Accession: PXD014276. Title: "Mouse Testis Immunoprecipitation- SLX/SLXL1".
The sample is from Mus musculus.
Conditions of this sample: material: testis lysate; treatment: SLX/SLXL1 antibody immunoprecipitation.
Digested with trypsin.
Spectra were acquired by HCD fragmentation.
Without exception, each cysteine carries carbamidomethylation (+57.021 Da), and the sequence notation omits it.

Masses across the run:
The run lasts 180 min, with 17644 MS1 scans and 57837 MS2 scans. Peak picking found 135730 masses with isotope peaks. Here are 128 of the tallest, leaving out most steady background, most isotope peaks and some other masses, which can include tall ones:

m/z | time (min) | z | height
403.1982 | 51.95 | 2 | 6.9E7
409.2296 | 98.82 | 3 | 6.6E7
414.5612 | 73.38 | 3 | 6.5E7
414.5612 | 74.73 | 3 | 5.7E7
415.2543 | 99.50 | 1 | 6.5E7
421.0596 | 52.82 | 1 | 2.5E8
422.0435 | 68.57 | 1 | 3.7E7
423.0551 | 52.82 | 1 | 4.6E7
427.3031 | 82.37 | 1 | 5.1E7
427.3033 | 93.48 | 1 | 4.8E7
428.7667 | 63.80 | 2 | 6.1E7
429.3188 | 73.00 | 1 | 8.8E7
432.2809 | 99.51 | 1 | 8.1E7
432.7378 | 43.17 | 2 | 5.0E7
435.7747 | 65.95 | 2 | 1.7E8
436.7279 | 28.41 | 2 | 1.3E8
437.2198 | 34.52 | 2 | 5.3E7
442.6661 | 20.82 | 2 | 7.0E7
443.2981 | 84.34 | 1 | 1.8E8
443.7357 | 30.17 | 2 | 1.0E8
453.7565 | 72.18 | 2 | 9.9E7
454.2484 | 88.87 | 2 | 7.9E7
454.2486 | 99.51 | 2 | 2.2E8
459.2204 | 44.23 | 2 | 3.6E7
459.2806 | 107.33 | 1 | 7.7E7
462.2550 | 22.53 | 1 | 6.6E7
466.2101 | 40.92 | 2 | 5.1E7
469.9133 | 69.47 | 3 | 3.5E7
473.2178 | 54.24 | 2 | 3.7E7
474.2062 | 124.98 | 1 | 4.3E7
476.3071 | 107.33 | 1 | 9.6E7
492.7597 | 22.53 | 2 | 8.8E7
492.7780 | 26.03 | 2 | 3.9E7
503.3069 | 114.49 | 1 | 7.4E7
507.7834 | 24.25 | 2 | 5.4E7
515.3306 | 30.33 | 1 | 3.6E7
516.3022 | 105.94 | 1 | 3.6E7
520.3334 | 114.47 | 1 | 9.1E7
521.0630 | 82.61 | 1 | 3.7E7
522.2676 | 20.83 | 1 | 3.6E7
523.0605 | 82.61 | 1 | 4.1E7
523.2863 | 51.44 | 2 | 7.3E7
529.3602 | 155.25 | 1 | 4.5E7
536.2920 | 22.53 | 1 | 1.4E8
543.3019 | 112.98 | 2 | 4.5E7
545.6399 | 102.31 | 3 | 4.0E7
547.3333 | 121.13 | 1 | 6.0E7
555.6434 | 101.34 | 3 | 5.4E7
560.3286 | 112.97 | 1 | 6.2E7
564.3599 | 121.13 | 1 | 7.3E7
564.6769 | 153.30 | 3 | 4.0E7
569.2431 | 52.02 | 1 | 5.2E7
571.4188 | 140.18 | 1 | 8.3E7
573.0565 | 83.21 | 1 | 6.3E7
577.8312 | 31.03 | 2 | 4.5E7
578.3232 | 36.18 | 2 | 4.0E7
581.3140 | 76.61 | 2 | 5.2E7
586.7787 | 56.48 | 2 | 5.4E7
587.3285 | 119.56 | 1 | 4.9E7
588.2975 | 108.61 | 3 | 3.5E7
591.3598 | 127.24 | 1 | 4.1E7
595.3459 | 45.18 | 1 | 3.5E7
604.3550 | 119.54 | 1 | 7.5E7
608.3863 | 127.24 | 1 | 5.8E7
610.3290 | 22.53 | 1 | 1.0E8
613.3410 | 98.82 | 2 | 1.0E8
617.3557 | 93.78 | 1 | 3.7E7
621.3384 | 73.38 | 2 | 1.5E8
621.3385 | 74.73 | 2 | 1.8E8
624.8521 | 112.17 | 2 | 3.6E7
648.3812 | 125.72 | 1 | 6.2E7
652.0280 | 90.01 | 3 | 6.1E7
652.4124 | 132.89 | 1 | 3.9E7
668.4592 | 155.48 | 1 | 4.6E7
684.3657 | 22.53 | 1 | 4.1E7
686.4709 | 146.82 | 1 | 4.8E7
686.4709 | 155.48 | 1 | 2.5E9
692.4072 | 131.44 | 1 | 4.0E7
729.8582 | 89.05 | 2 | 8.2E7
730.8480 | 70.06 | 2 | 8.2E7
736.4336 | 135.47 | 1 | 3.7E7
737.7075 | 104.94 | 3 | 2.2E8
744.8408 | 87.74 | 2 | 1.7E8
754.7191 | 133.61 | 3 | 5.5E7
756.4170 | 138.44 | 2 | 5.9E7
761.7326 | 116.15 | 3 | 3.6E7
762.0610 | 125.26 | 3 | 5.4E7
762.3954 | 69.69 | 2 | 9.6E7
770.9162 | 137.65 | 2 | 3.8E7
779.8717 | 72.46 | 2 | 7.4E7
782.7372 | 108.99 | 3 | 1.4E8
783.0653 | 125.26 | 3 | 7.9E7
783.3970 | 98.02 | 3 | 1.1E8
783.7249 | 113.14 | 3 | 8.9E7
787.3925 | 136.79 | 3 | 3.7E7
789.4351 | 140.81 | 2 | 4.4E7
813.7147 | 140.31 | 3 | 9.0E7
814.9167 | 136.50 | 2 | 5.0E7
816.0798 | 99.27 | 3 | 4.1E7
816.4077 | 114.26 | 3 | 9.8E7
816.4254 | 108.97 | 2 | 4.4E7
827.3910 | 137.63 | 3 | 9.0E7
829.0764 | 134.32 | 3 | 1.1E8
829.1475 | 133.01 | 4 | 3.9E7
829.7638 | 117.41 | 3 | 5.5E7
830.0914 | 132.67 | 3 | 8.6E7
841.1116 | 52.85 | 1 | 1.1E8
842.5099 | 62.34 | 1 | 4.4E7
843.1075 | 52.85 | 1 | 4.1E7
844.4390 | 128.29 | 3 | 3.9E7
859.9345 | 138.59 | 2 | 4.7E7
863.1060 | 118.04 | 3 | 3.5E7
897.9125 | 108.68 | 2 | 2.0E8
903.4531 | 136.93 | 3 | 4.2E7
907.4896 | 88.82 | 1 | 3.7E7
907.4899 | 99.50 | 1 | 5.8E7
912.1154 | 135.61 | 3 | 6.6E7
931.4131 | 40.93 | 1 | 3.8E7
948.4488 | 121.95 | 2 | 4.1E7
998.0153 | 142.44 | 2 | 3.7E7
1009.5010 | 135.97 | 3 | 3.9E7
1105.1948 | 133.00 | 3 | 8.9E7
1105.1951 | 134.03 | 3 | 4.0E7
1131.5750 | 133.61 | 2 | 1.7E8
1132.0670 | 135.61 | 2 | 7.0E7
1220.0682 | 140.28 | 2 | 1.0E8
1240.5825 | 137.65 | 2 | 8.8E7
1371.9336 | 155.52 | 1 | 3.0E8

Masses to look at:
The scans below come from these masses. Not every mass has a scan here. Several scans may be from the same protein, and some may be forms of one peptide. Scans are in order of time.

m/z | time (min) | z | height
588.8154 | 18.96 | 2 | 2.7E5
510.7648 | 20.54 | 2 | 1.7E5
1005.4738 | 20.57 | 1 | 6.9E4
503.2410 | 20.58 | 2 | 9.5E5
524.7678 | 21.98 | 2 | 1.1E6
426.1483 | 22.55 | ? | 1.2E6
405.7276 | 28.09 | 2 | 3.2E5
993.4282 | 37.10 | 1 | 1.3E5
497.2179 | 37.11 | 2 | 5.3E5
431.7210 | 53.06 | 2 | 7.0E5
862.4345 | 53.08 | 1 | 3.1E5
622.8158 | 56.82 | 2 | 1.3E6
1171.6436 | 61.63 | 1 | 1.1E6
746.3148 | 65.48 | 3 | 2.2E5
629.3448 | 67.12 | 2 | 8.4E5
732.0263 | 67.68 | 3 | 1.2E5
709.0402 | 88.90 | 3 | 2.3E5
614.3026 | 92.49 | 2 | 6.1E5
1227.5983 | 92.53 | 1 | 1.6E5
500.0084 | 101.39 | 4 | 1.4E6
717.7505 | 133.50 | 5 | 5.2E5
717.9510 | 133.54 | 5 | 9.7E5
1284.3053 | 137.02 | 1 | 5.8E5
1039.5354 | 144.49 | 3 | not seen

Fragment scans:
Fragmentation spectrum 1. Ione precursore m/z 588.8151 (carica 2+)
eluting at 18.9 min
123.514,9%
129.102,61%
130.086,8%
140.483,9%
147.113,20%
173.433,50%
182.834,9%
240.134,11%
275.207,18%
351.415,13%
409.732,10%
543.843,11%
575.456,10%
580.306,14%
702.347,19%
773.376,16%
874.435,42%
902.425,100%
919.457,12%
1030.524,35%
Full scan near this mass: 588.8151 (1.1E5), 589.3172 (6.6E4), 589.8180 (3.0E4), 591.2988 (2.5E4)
Peak identities:
147.113 y_1
275.207 y_2
702.347 b_6
773.376 b_7
902.425 b_8
1030.524 b_9
129.102 y_1-H2O
130.086 y_1-NH3
580.306 precursor-NH3(2+)
Possible peptides: {"RLESSEAEKK": "fairly confident"}
Source protein: Ankycorbin (Rai14, Q9EP71)

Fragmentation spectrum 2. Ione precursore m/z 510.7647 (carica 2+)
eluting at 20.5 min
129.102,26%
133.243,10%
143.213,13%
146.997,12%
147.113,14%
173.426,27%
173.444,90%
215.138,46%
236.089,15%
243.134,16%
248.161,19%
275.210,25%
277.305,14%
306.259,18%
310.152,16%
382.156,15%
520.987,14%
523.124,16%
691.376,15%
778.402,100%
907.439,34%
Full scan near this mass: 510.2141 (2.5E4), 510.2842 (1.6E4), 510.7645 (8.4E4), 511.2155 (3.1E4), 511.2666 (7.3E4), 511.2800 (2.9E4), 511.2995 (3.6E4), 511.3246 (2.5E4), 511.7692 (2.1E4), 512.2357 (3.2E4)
Peak identities:
147.113 y_1
275.210 y_2
778.402 y_7
907.439 y_8
243.134 b_2
129.102 y_1-H2O
215.138 a_2
Possible peptides: {"LESSEAEKK": "confident"}
Source protein: Ankycorbin (Rai14, Q9EP71)

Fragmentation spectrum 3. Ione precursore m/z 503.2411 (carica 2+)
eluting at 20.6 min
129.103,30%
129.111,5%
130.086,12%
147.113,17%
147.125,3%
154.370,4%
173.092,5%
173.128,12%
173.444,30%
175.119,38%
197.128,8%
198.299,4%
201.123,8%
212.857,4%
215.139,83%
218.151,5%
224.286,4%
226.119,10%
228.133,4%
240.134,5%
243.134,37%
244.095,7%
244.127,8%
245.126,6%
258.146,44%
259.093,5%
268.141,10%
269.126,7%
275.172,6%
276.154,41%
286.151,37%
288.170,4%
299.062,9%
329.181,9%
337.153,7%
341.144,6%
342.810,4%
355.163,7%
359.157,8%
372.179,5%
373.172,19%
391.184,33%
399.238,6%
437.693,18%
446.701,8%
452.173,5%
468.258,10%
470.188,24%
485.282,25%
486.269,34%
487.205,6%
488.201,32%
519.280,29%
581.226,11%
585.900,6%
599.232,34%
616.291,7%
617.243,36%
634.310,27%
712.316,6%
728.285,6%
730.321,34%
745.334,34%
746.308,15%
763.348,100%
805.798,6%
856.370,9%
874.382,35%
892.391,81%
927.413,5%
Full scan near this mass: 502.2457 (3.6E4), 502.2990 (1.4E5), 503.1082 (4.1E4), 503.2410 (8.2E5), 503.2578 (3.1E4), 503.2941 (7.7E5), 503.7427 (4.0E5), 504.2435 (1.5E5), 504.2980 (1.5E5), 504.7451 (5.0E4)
Peak identities:
147.113 y_1
276.154 y_2
391.184 y_3
519.280 y_4
634.310 y_5
763.348 y_6
892.391 y_7
446.701 y_7(2+)
243.134 b_2
372.179 b_3
487.205 b_4
730.321 b_6
129.103 y_1-H2O
130.086 y_1-NH3
258.146 y_2-H2O
373.172 y_3-H2O
616.291 y_5-H2O
745.334 y_6-H2O
746.308 y_6-NH3
874.382 y_7-H2O
437.693 y_7-H2O(2+)
712.316 b_6-H2O
215.139 a_2
259.093 internal EE
359.157 internal DKD
488.201 internal EDKD
Possible peptides: {"LEEDKDEK": "confident"}
Source protein: Ankycorbin (Rai14, Q9EP71)

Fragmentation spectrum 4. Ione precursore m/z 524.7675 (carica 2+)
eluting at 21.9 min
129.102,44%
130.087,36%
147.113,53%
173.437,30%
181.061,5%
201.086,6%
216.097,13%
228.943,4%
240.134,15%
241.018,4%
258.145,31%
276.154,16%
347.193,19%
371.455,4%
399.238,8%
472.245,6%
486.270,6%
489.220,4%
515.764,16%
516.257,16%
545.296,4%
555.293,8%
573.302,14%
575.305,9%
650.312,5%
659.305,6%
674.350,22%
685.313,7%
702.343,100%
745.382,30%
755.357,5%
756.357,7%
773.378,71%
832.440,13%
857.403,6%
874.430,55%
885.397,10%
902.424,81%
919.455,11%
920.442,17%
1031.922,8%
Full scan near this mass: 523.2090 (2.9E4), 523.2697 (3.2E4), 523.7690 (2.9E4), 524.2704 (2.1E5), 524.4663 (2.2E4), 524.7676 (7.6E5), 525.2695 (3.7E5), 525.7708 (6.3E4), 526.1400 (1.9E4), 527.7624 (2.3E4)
Against scan 1, the neutral mass is about 128.10 Da lighter. Shared peaks include scan 1's b_6, b_7, b_8 and y_1.
Peak identities:
147.113 y_1
276.154 y_2
347.193 y_3
399.238 b_3
486.270 b_4
573.302 b_5
702.343 b_6
773.378 b_7
902.424 b_8
129.102 y_1-H2O
130.087 y_1-NH3
258.145 y_2-H2O
874.430 y_8-H2O
555.293 b_5-H2O
685.313 b_6-NH3
755.357 b_7-H2O
756.357 b_7-NH3
885.397 b_8-NH3
674.350 a_6
745.382 a_7
515.764 precursor-H2O(2+)
516.257 precursor-NH3(2+)
201.086 internal EA
Possible peptides: {"RLESSEAEK": "confident"}
Source protein: Ankycorbin (Rai14, Q9EP71)

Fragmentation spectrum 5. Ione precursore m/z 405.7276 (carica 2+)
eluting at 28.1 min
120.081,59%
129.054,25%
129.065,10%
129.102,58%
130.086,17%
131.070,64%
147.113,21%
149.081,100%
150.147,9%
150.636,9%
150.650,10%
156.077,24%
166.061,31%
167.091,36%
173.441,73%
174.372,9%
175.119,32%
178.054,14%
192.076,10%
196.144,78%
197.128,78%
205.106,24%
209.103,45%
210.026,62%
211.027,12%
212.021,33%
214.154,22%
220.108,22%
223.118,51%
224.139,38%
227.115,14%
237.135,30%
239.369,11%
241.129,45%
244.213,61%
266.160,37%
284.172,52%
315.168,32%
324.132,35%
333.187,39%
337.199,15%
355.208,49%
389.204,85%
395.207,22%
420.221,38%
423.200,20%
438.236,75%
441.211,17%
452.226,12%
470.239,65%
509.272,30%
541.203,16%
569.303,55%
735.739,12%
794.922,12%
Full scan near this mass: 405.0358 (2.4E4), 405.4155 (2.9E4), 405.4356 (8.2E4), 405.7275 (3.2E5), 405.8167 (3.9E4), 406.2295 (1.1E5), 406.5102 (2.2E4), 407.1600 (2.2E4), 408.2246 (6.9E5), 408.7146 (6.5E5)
Peak identities:
147.113 y_1
284.172 y_2
355.208 y_3
470.239 y_4
569.303 y_5
129.102 y_1-H2O
130.086 y_1-NH3
266.160 y_2-H2O
337.199 y_3-H2O
452.226 y_4-H2O
333.187 y_6-NH3(2+)
224.139 b_2-H2O
438.236 b_4-H2O
509.272 b_5-H2O
214.154 a_2
324.132 internal DAH
423.200 internal VDAH
Possible peptides: {"QLVDAHK": "confident"}
Source protein: Ankycorbin (Rai14, Q9EP71)

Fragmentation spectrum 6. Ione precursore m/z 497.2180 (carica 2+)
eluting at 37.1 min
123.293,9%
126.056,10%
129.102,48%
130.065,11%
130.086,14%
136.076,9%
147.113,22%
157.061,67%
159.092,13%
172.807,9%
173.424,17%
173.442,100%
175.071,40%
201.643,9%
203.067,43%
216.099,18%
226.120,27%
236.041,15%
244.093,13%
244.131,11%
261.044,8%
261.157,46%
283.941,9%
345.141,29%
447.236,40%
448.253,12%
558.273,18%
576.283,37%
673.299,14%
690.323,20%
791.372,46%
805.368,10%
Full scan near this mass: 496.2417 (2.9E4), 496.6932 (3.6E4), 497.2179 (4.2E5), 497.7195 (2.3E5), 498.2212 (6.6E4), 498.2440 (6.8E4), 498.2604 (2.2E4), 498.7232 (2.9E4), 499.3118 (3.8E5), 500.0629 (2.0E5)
Peak identities:
147.113 y_1
261.157 y_2
447.236 y_3
576.283 y_4
690.323 y_5
791.372 y_6
203.067 b_2
129.102 y_1-H2O
130.086 y_1-NH3
244.131 y_2-NH3
558.273 y_4-H2O
673.299 y_5-NH3
175.071 a_2
216.099 internal TN
244.093 internal NE
345.141 internal TNE
159.092 imm. W
Possible peptides: {"SDTNEWNK": "confident"}
Source protein: Ankycorbin (Rai14, Q9EP71)

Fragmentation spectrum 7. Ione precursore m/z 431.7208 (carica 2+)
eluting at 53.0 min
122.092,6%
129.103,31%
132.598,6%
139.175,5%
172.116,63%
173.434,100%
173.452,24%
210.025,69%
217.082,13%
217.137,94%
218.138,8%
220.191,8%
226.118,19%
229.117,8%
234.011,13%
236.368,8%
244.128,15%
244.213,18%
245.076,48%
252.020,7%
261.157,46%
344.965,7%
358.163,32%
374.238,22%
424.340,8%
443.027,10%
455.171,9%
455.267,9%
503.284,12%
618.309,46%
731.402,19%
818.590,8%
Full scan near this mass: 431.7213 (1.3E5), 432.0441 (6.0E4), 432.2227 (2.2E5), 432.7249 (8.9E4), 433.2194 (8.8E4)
Peak identities:
261.157 y_2
374.238 y_3
503.284 y_4
618.309 y_5
731.402 y_6
129.103 y_1-H2O
244.128 y_2-NH3
217.137 a_2
358.163 internal IDE
Possible peptides: {"MIDELNK": "confident"}
Source protein: Ankycorbin (Rai14, Q9EP71) (or a close relative)

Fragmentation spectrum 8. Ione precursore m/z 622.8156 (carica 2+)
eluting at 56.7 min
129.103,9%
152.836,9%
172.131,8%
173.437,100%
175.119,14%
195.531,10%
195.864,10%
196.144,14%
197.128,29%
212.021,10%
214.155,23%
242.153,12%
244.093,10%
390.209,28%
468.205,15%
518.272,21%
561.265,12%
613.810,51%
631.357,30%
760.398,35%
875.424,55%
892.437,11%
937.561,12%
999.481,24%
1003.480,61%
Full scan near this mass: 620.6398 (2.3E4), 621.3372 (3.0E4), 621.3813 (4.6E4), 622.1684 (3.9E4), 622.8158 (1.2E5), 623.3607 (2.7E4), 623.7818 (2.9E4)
Peak identities:
175.119 y_1
390.209 y_3
518.272 y_4
631.357 y_5
760.398 y_6
875.424 y_7
1003.480 y_8
242.153 b_2
468.205 b_4-NH3
214.155 a_2
613.810 precursor-H2O(2+)
244.093 internal QD
Possible peptides: {"QLQDELQSQR": "confident"}
Source protein: Ankycorbin (Rai14, Q9EP71)

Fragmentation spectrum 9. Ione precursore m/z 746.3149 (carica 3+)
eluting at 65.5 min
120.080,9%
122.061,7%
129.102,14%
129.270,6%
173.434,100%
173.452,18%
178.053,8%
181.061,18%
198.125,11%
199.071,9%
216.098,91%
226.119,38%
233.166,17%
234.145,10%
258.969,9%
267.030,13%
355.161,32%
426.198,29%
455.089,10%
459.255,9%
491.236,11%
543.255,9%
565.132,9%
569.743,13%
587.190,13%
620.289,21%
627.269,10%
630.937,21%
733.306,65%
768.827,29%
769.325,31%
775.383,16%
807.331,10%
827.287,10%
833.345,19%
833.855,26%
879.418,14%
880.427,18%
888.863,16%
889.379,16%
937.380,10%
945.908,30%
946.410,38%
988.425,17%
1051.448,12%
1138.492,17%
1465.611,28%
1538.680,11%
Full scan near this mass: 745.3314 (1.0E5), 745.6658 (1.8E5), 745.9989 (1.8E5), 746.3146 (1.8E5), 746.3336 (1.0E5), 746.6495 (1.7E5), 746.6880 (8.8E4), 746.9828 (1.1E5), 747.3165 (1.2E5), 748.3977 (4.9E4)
Peak identities:
491.236 y_4
620.289 y_5
879.418 y_7
1051.448 y_9
1138.492 y_10
569.743 y_10(2+)
627.269 y_11(2+)
1465.611 y_13
733.306 y_13(2+)
768.827 y_14(2+)
833.345 y_15(2+)
945.908 y_17(2+)
630.937 y_17(3+)
216.098 b_2
888.863 y_16-NH3(2+)
937.380 y_17-NH3(2+)
199.071 b_2-NH3
355.161 internal PQE
426.198 internal PQEA
587.190 internal PDDSGD
769.325 y_14(2+) isotope
946.410 y_17(2+) isotope
Possible peptides: {"SQMPQEAPDDSGDMKEAMNR": "confident"}
Source protein: Ankycorbin (Rai14, Q9EP71)

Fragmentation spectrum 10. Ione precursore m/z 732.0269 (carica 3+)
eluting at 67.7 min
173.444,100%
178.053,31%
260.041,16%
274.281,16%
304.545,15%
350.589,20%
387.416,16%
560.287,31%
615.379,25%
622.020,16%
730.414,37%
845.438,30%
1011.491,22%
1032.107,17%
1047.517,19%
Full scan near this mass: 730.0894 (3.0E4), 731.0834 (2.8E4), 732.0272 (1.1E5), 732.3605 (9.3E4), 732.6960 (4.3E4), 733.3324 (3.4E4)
Peak identities:
615.379 y_5
730.414 y_6
845.438 y_7
1047.517 y_9
560.287 internal PPVEH
Possible peptides: {"SSPPVEHPAGTSTTDN(+0.98)DVIIR": "tentative"}
Source protein: Ankycorbin (Rai14, Q9EP71), if the peptide is right

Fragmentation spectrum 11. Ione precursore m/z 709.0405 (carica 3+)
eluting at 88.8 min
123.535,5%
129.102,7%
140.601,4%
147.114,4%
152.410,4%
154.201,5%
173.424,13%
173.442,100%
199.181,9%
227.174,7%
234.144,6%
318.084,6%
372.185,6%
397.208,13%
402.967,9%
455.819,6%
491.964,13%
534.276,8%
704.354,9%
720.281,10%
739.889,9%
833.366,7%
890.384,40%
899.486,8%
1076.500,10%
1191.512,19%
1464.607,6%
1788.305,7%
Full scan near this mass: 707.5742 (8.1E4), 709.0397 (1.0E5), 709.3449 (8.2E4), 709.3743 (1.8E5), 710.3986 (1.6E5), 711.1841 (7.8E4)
Peak identities:
147.114 y_1
234.144 y_2
397.208 y_3
534.276 y_4
372.185 b_4
899.486 b_9
704.354 b_14(2+)
739.889 b_15(2+)
129.102 y_1-H2O
Possible peptides: {"KGADLSLVDSLGHNALHYSK": "fairly confident"}
Source protein: Ankycorbin (Rai14, Q9EP71)

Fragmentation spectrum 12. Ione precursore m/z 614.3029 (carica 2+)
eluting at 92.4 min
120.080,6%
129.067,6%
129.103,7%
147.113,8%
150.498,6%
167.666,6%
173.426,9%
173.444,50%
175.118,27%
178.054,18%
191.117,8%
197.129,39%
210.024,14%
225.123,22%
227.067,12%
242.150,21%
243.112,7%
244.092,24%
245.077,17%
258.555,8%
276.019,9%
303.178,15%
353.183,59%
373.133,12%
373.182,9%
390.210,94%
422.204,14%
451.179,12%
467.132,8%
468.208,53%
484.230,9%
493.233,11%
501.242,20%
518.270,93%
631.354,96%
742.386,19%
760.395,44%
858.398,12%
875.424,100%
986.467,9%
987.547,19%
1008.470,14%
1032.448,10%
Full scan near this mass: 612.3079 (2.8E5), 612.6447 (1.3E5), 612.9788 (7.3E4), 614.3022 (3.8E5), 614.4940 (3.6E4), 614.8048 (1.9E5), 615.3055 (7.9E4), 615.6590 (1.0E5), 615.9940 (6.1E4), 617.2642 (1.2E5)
Against scan 8, this peptide measures about 17.03 Da lighter. The peaks in common include that scan's y_1, y_3, y_4, y_5, y_6 and y_7. Shifted by that mass: scan 8's b_2 to 225.123.
Peak identities:
175.118 y_1
303.178 y_2
390.210 y_3
518.270 y_4
631.354 y_5
760.395 y_6
875.424 y_7
225.123 b_2
353.183 b_3
468.208 b_4
373.182 y_3-NH3
501.242 y_4-NH3
742.386 y_6-H2O
858.398 y_7-NH3
451.179 b_4-NH3
197.129 a_2
227.067 internal DE-H2O
242.150 internal LQ
244.092 internal QD
245.077 internal DE
373.133 internal QDE
Possible peptides: {"(-17.03)-QLQDELQSQR": "confident"}
Source protein: Ankycorbin (Rai14, Q9EP71)

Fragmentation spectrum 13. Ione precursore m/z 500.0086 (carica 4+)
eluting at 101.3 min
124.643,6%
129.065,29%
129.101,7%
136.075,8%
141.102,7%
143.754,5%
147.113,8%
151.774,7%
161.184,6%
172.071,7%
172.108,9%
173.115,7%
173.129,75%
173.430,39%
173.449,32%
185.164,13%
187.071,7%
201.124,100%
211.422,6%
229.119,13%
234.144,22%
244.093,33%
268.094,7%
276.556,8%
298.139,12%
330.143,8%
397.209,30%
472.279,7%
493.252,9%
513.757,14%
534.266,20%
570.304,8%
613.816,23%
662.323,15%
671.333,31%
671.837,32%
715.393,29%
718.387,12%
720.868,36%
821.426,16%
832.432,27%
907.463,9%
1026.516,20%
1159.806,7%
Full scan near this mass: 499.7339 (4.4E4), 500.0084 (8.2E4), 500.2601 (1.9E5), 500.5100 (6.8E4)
Compared with scan 11, the neutral mass is about 128.09 Da lighter. Recurring here: that scan's y_1, y_2, y_3 and y_4. Moved by the same mass: scan 11's b_4 to 244.093 (b_3 here).
Peak identities:
147.113 y_1
234.144 y_2
397.209 y_3
534.266 y_4
718.387 y_6
832.432 y_7
1026.516 y_9
513.757 y_9(2+)
570.304 y_10(2+)
613.816 y_11(2+)
671.333 y_12(2+)
720.868 y_13(2+)
129.065 b_2
244.093 b_3
129.101 y_1-H2O
662.323 y_12-H2O(2+)
173.129 internal LS-CO
187.071 internal AD
201.124 internal LS
229.119 internal DL
136.075 imm. Y
671.837 y_12(2+) isotope
Possible peptides: {"GADLSLVDSLGHNALHYSK": "confident"}
Source protein: Ankycorbin (Rai14, Q9EP71)

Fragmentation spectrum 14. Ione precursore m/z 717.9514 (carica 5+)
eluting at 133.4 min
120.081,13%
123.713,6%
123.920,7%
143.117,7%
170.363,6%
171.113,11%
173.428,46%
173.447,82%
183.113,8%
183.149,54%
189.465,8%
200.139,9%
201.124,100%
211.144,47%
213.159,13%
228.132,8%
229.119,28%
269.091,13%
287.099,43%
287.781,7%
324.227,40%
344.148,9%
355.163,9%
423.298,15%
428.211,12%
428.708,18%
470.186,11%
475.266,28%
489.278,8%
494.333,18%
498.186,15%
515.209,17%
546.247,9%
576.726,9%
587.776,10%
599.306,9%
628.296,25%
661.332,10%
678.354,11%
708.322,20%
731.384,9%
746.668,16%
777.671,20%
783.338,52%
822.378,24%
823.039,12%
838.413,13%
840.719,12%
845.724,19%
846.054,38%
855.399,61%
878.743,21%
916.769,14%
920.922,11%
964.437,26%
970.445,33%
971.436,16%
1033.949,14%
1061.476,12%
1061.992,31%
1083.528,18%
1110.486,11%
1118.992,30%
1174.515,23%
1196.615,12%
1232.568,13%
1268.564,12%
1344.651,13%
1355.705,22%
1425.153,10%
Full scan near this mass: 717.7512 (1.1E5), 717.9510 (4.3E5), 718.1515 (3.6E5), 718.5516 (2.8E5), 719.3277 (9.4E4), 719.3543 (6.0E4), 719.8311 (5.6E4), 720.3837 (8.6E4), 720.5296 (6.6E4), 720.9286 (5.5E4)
Peak identities:
475.266 y_4
661.332 y_6
855.399 y_8
428.211 y_8(2+)
970.445 y_9
1083.528 y_10
1196.615 y_11
920.922 y_16(2+)
964.437 y_17(2+)
1061.476 y_19(2+)
1118.992 y_20(2+)
1232.568 y_22(2+)
845.724 y_23(3+)
878.743 y_24(3+)
229.119 b_2
344.148 b_3
515.209 b_5
628.296 b_6
1110.486 y_20-NH3(2+)
1174.515 y_21-NH3(2+)
498.186 b_5-NH3
708.322 b_7-NH3
201.124 a_2
287.099 internal DGN
423.298 internal PLLV
494.333 internal PLLVA
120.081 imm. F
428.708 y_8(2+) isotope
846.054 y_23(3+) isotope
Possible peptides: {"DLDGNIPLLVAVQN(+0.98)GHSEACHFLLDHGADVNSR selected as M+1": "fairly confident"}
Source protein: Ankycorbin (Rai14, Q9EP71)

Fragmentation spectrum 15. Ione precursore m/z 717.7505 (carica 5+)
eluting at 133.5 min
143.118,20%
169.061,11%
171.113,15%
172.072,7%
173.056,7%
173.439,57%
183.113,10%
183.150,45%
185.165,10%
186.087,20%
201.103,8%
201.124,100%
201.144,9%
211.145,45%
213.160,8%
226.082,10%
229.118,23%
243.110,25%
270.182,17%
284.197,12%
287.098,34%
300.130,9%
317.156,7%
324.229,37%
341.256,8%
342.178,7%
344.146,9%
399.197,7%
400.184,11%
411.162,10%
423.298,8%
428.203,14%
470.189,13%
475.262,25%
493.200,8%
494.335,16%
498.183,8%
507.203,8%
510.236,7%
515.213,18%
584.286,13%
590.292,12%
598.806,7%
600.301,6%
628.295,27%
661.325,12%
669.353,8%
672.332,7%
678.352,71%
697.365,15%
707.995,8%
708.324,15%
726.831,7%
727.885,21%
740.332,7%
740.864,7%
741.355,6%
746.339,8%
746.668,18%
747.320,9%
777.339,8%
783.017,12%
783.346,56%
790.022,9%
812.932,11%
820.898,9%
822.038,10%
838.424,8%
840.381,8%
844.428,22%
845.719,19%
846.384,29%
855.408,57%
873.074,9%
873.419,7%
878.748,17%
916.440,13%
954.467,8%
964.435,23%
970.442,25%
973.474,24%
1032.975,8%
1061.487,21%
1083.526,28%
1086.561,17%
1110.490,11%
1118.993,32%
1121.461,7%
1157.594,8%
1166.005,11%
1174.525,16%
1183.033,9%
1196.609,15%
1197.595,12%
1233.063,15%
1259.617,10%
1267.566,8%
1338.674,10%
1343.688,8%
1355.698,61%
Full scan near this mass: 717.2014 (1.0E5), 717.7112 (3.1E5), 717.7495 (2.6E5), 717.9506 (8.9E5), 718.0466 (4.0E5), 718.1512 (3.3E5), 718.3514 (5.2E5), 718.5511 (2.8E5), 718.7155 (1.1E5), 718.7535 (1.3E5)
Peak identities:
475.262 y_4
590.292 y_5
661.325 y_6
855.408 y_8
428.203 y_8(2+)
970.442 y_9
1083.526 y_10
1196.609 y_11
598.806 y_11(2+)
1343.688 y_12
672.332 y_12(2+)
740.864 y_13(2+)
820.898 y_14(2+)
964.435 y_17(2+)
1032.975 y_18(2+)
1061.487 y_19(2+)
707.995 y_19(3+)
1118.993 y_20(2+)
746.339 y_20(3+)
1183.033 y_21(2+)
822.038 y_22(3+)
845.719 y_23(3+)
878.748 y_24(3+)
916.440 y_25(3+)
229.118 b_2
344.146 b_3
515.213 b_5
628.295 b_6
838.424 b_8
1110.490 y_20-NH3(2+)
1174.525 y_21-NH3(2+)
498.183 b_5-NH3
708.324 b_7-NH3
201.124 a_2
600.301 a_6
270.182 internal VAV
284.197 internal LVA
287.098 internal DGN
324.229 internal IPL
400.184 internal LDGN
411.162 internal GHSE
423.298 internal PLLV
494.335 internal PLLVA
746.668 y_20(3+) isotope
Possible peptides: {"DLDGNIPLLVAVQN(+0.98)GHSEACHFLLDHGADVNSR": "confident"}
Source protein: Ankycorbin (Rai14, Q9EP71)

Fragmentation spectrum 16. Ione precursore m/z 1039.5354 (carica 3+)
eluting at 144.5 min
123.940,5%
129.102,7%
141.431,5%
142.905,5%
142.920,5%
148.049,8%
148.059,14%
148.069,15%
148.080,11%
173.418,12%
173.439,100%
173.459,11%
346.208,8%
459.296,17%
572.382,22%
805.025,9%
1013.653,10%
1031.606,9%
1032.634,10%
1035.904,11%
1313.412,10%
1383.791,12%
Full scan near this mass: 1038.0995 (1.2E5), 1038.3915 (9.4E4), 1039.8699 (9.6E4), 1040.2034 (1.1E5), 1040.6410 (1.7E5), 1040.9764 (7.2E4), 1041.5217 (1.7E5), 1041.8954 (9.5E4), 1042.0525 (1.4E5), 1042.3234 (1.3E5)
Peak identities:
346.208 y_3
459.296 y_4
572.382 y_5
1383.791 y_12
129.102 y_1-H2O
Possible peptides: {"LSDSTAGADSLLDISSEADQQDLLVLLQAK": "tentative"}
Source protein: Ankycorbin (Rai14, Q9EP71), if the peptide is right

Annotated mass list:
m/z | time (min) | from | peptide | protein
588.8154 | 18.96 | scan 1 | RLESSEAEKK | Rai14
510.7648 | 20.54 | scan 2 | LESSEAEKK | Rai14
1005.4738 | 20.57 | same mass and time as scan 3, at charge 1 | LEEDKDEK | Rai14
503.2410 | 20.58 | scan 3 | LEEDKDEK | Rai14
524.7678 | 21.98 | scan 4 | RLESSEAEK | Rai14
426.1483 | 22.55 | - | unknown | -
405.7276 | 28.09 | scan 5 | QLVDAHK | Rai14
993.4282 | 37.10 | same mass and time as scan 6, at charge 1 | SDTNEWNK | Rai14
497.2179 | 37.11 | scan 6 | SDTNEWNK | Rai14
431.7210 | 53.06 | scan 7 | MIDELNK | Rai14 (or a close relative)
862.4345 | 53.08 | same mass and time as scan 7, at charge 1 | MIDELNK | Rai14 (or a close relative)
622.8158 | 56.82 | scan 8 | QLQDELQSQR | Rai14
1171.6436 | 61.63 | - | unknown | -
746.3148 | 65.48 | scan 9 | SQMPQEAPDDSGDMKEAMNR | Rai14
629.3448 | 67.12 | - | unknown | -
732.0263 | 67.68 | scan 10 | SSPPVEHPAGTSTTDN(+0.98)DVIIR (uncertain) | Rai14, if the peptide is right
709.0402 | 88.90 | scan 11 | KGADLSLVDSLGHNALHYSK | Rai14
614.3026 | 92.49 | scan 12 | (-17.03)-QLQDELQSQR | Rai14
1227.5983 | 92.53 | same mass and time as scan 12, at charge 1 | (-17.03)-QLQDELQSQR | Rai14
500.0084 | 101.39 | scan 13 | GADLSLVDSLGHNALHYSK | Rai14
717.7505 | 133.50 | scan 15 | DLDGNIPLLVAVQN(+0.98)GHSEACHFLLDHGADVNSR | Rai14
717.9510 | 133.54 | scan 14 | DLDGNIPLLVAVQN(+0.98)GHSEACHFLLDHGADVNSR selected as M+1 | Rai14
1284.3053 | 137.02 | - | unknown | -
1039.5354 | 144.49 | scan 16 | LSDSTAGADSLLDISSEADQQDLLVLLQAK (uncertain) | Rai14, if the peptide is right

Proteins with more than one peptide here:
- Scans 1, 2, 3, 4, 5, 6, 7, 8, 9, 11, 12, 13, 14 and 15: 12 peptides of Ankycorbin (Rai14, Q9EP71). These scans cover residues 11-18, 149-181, 207-226, 445-464, 617-643, 717-723 and 875-882 of its 979 residues. 1 of the peptides could also come from a close relative. Scans 10 and 16 may belong here too.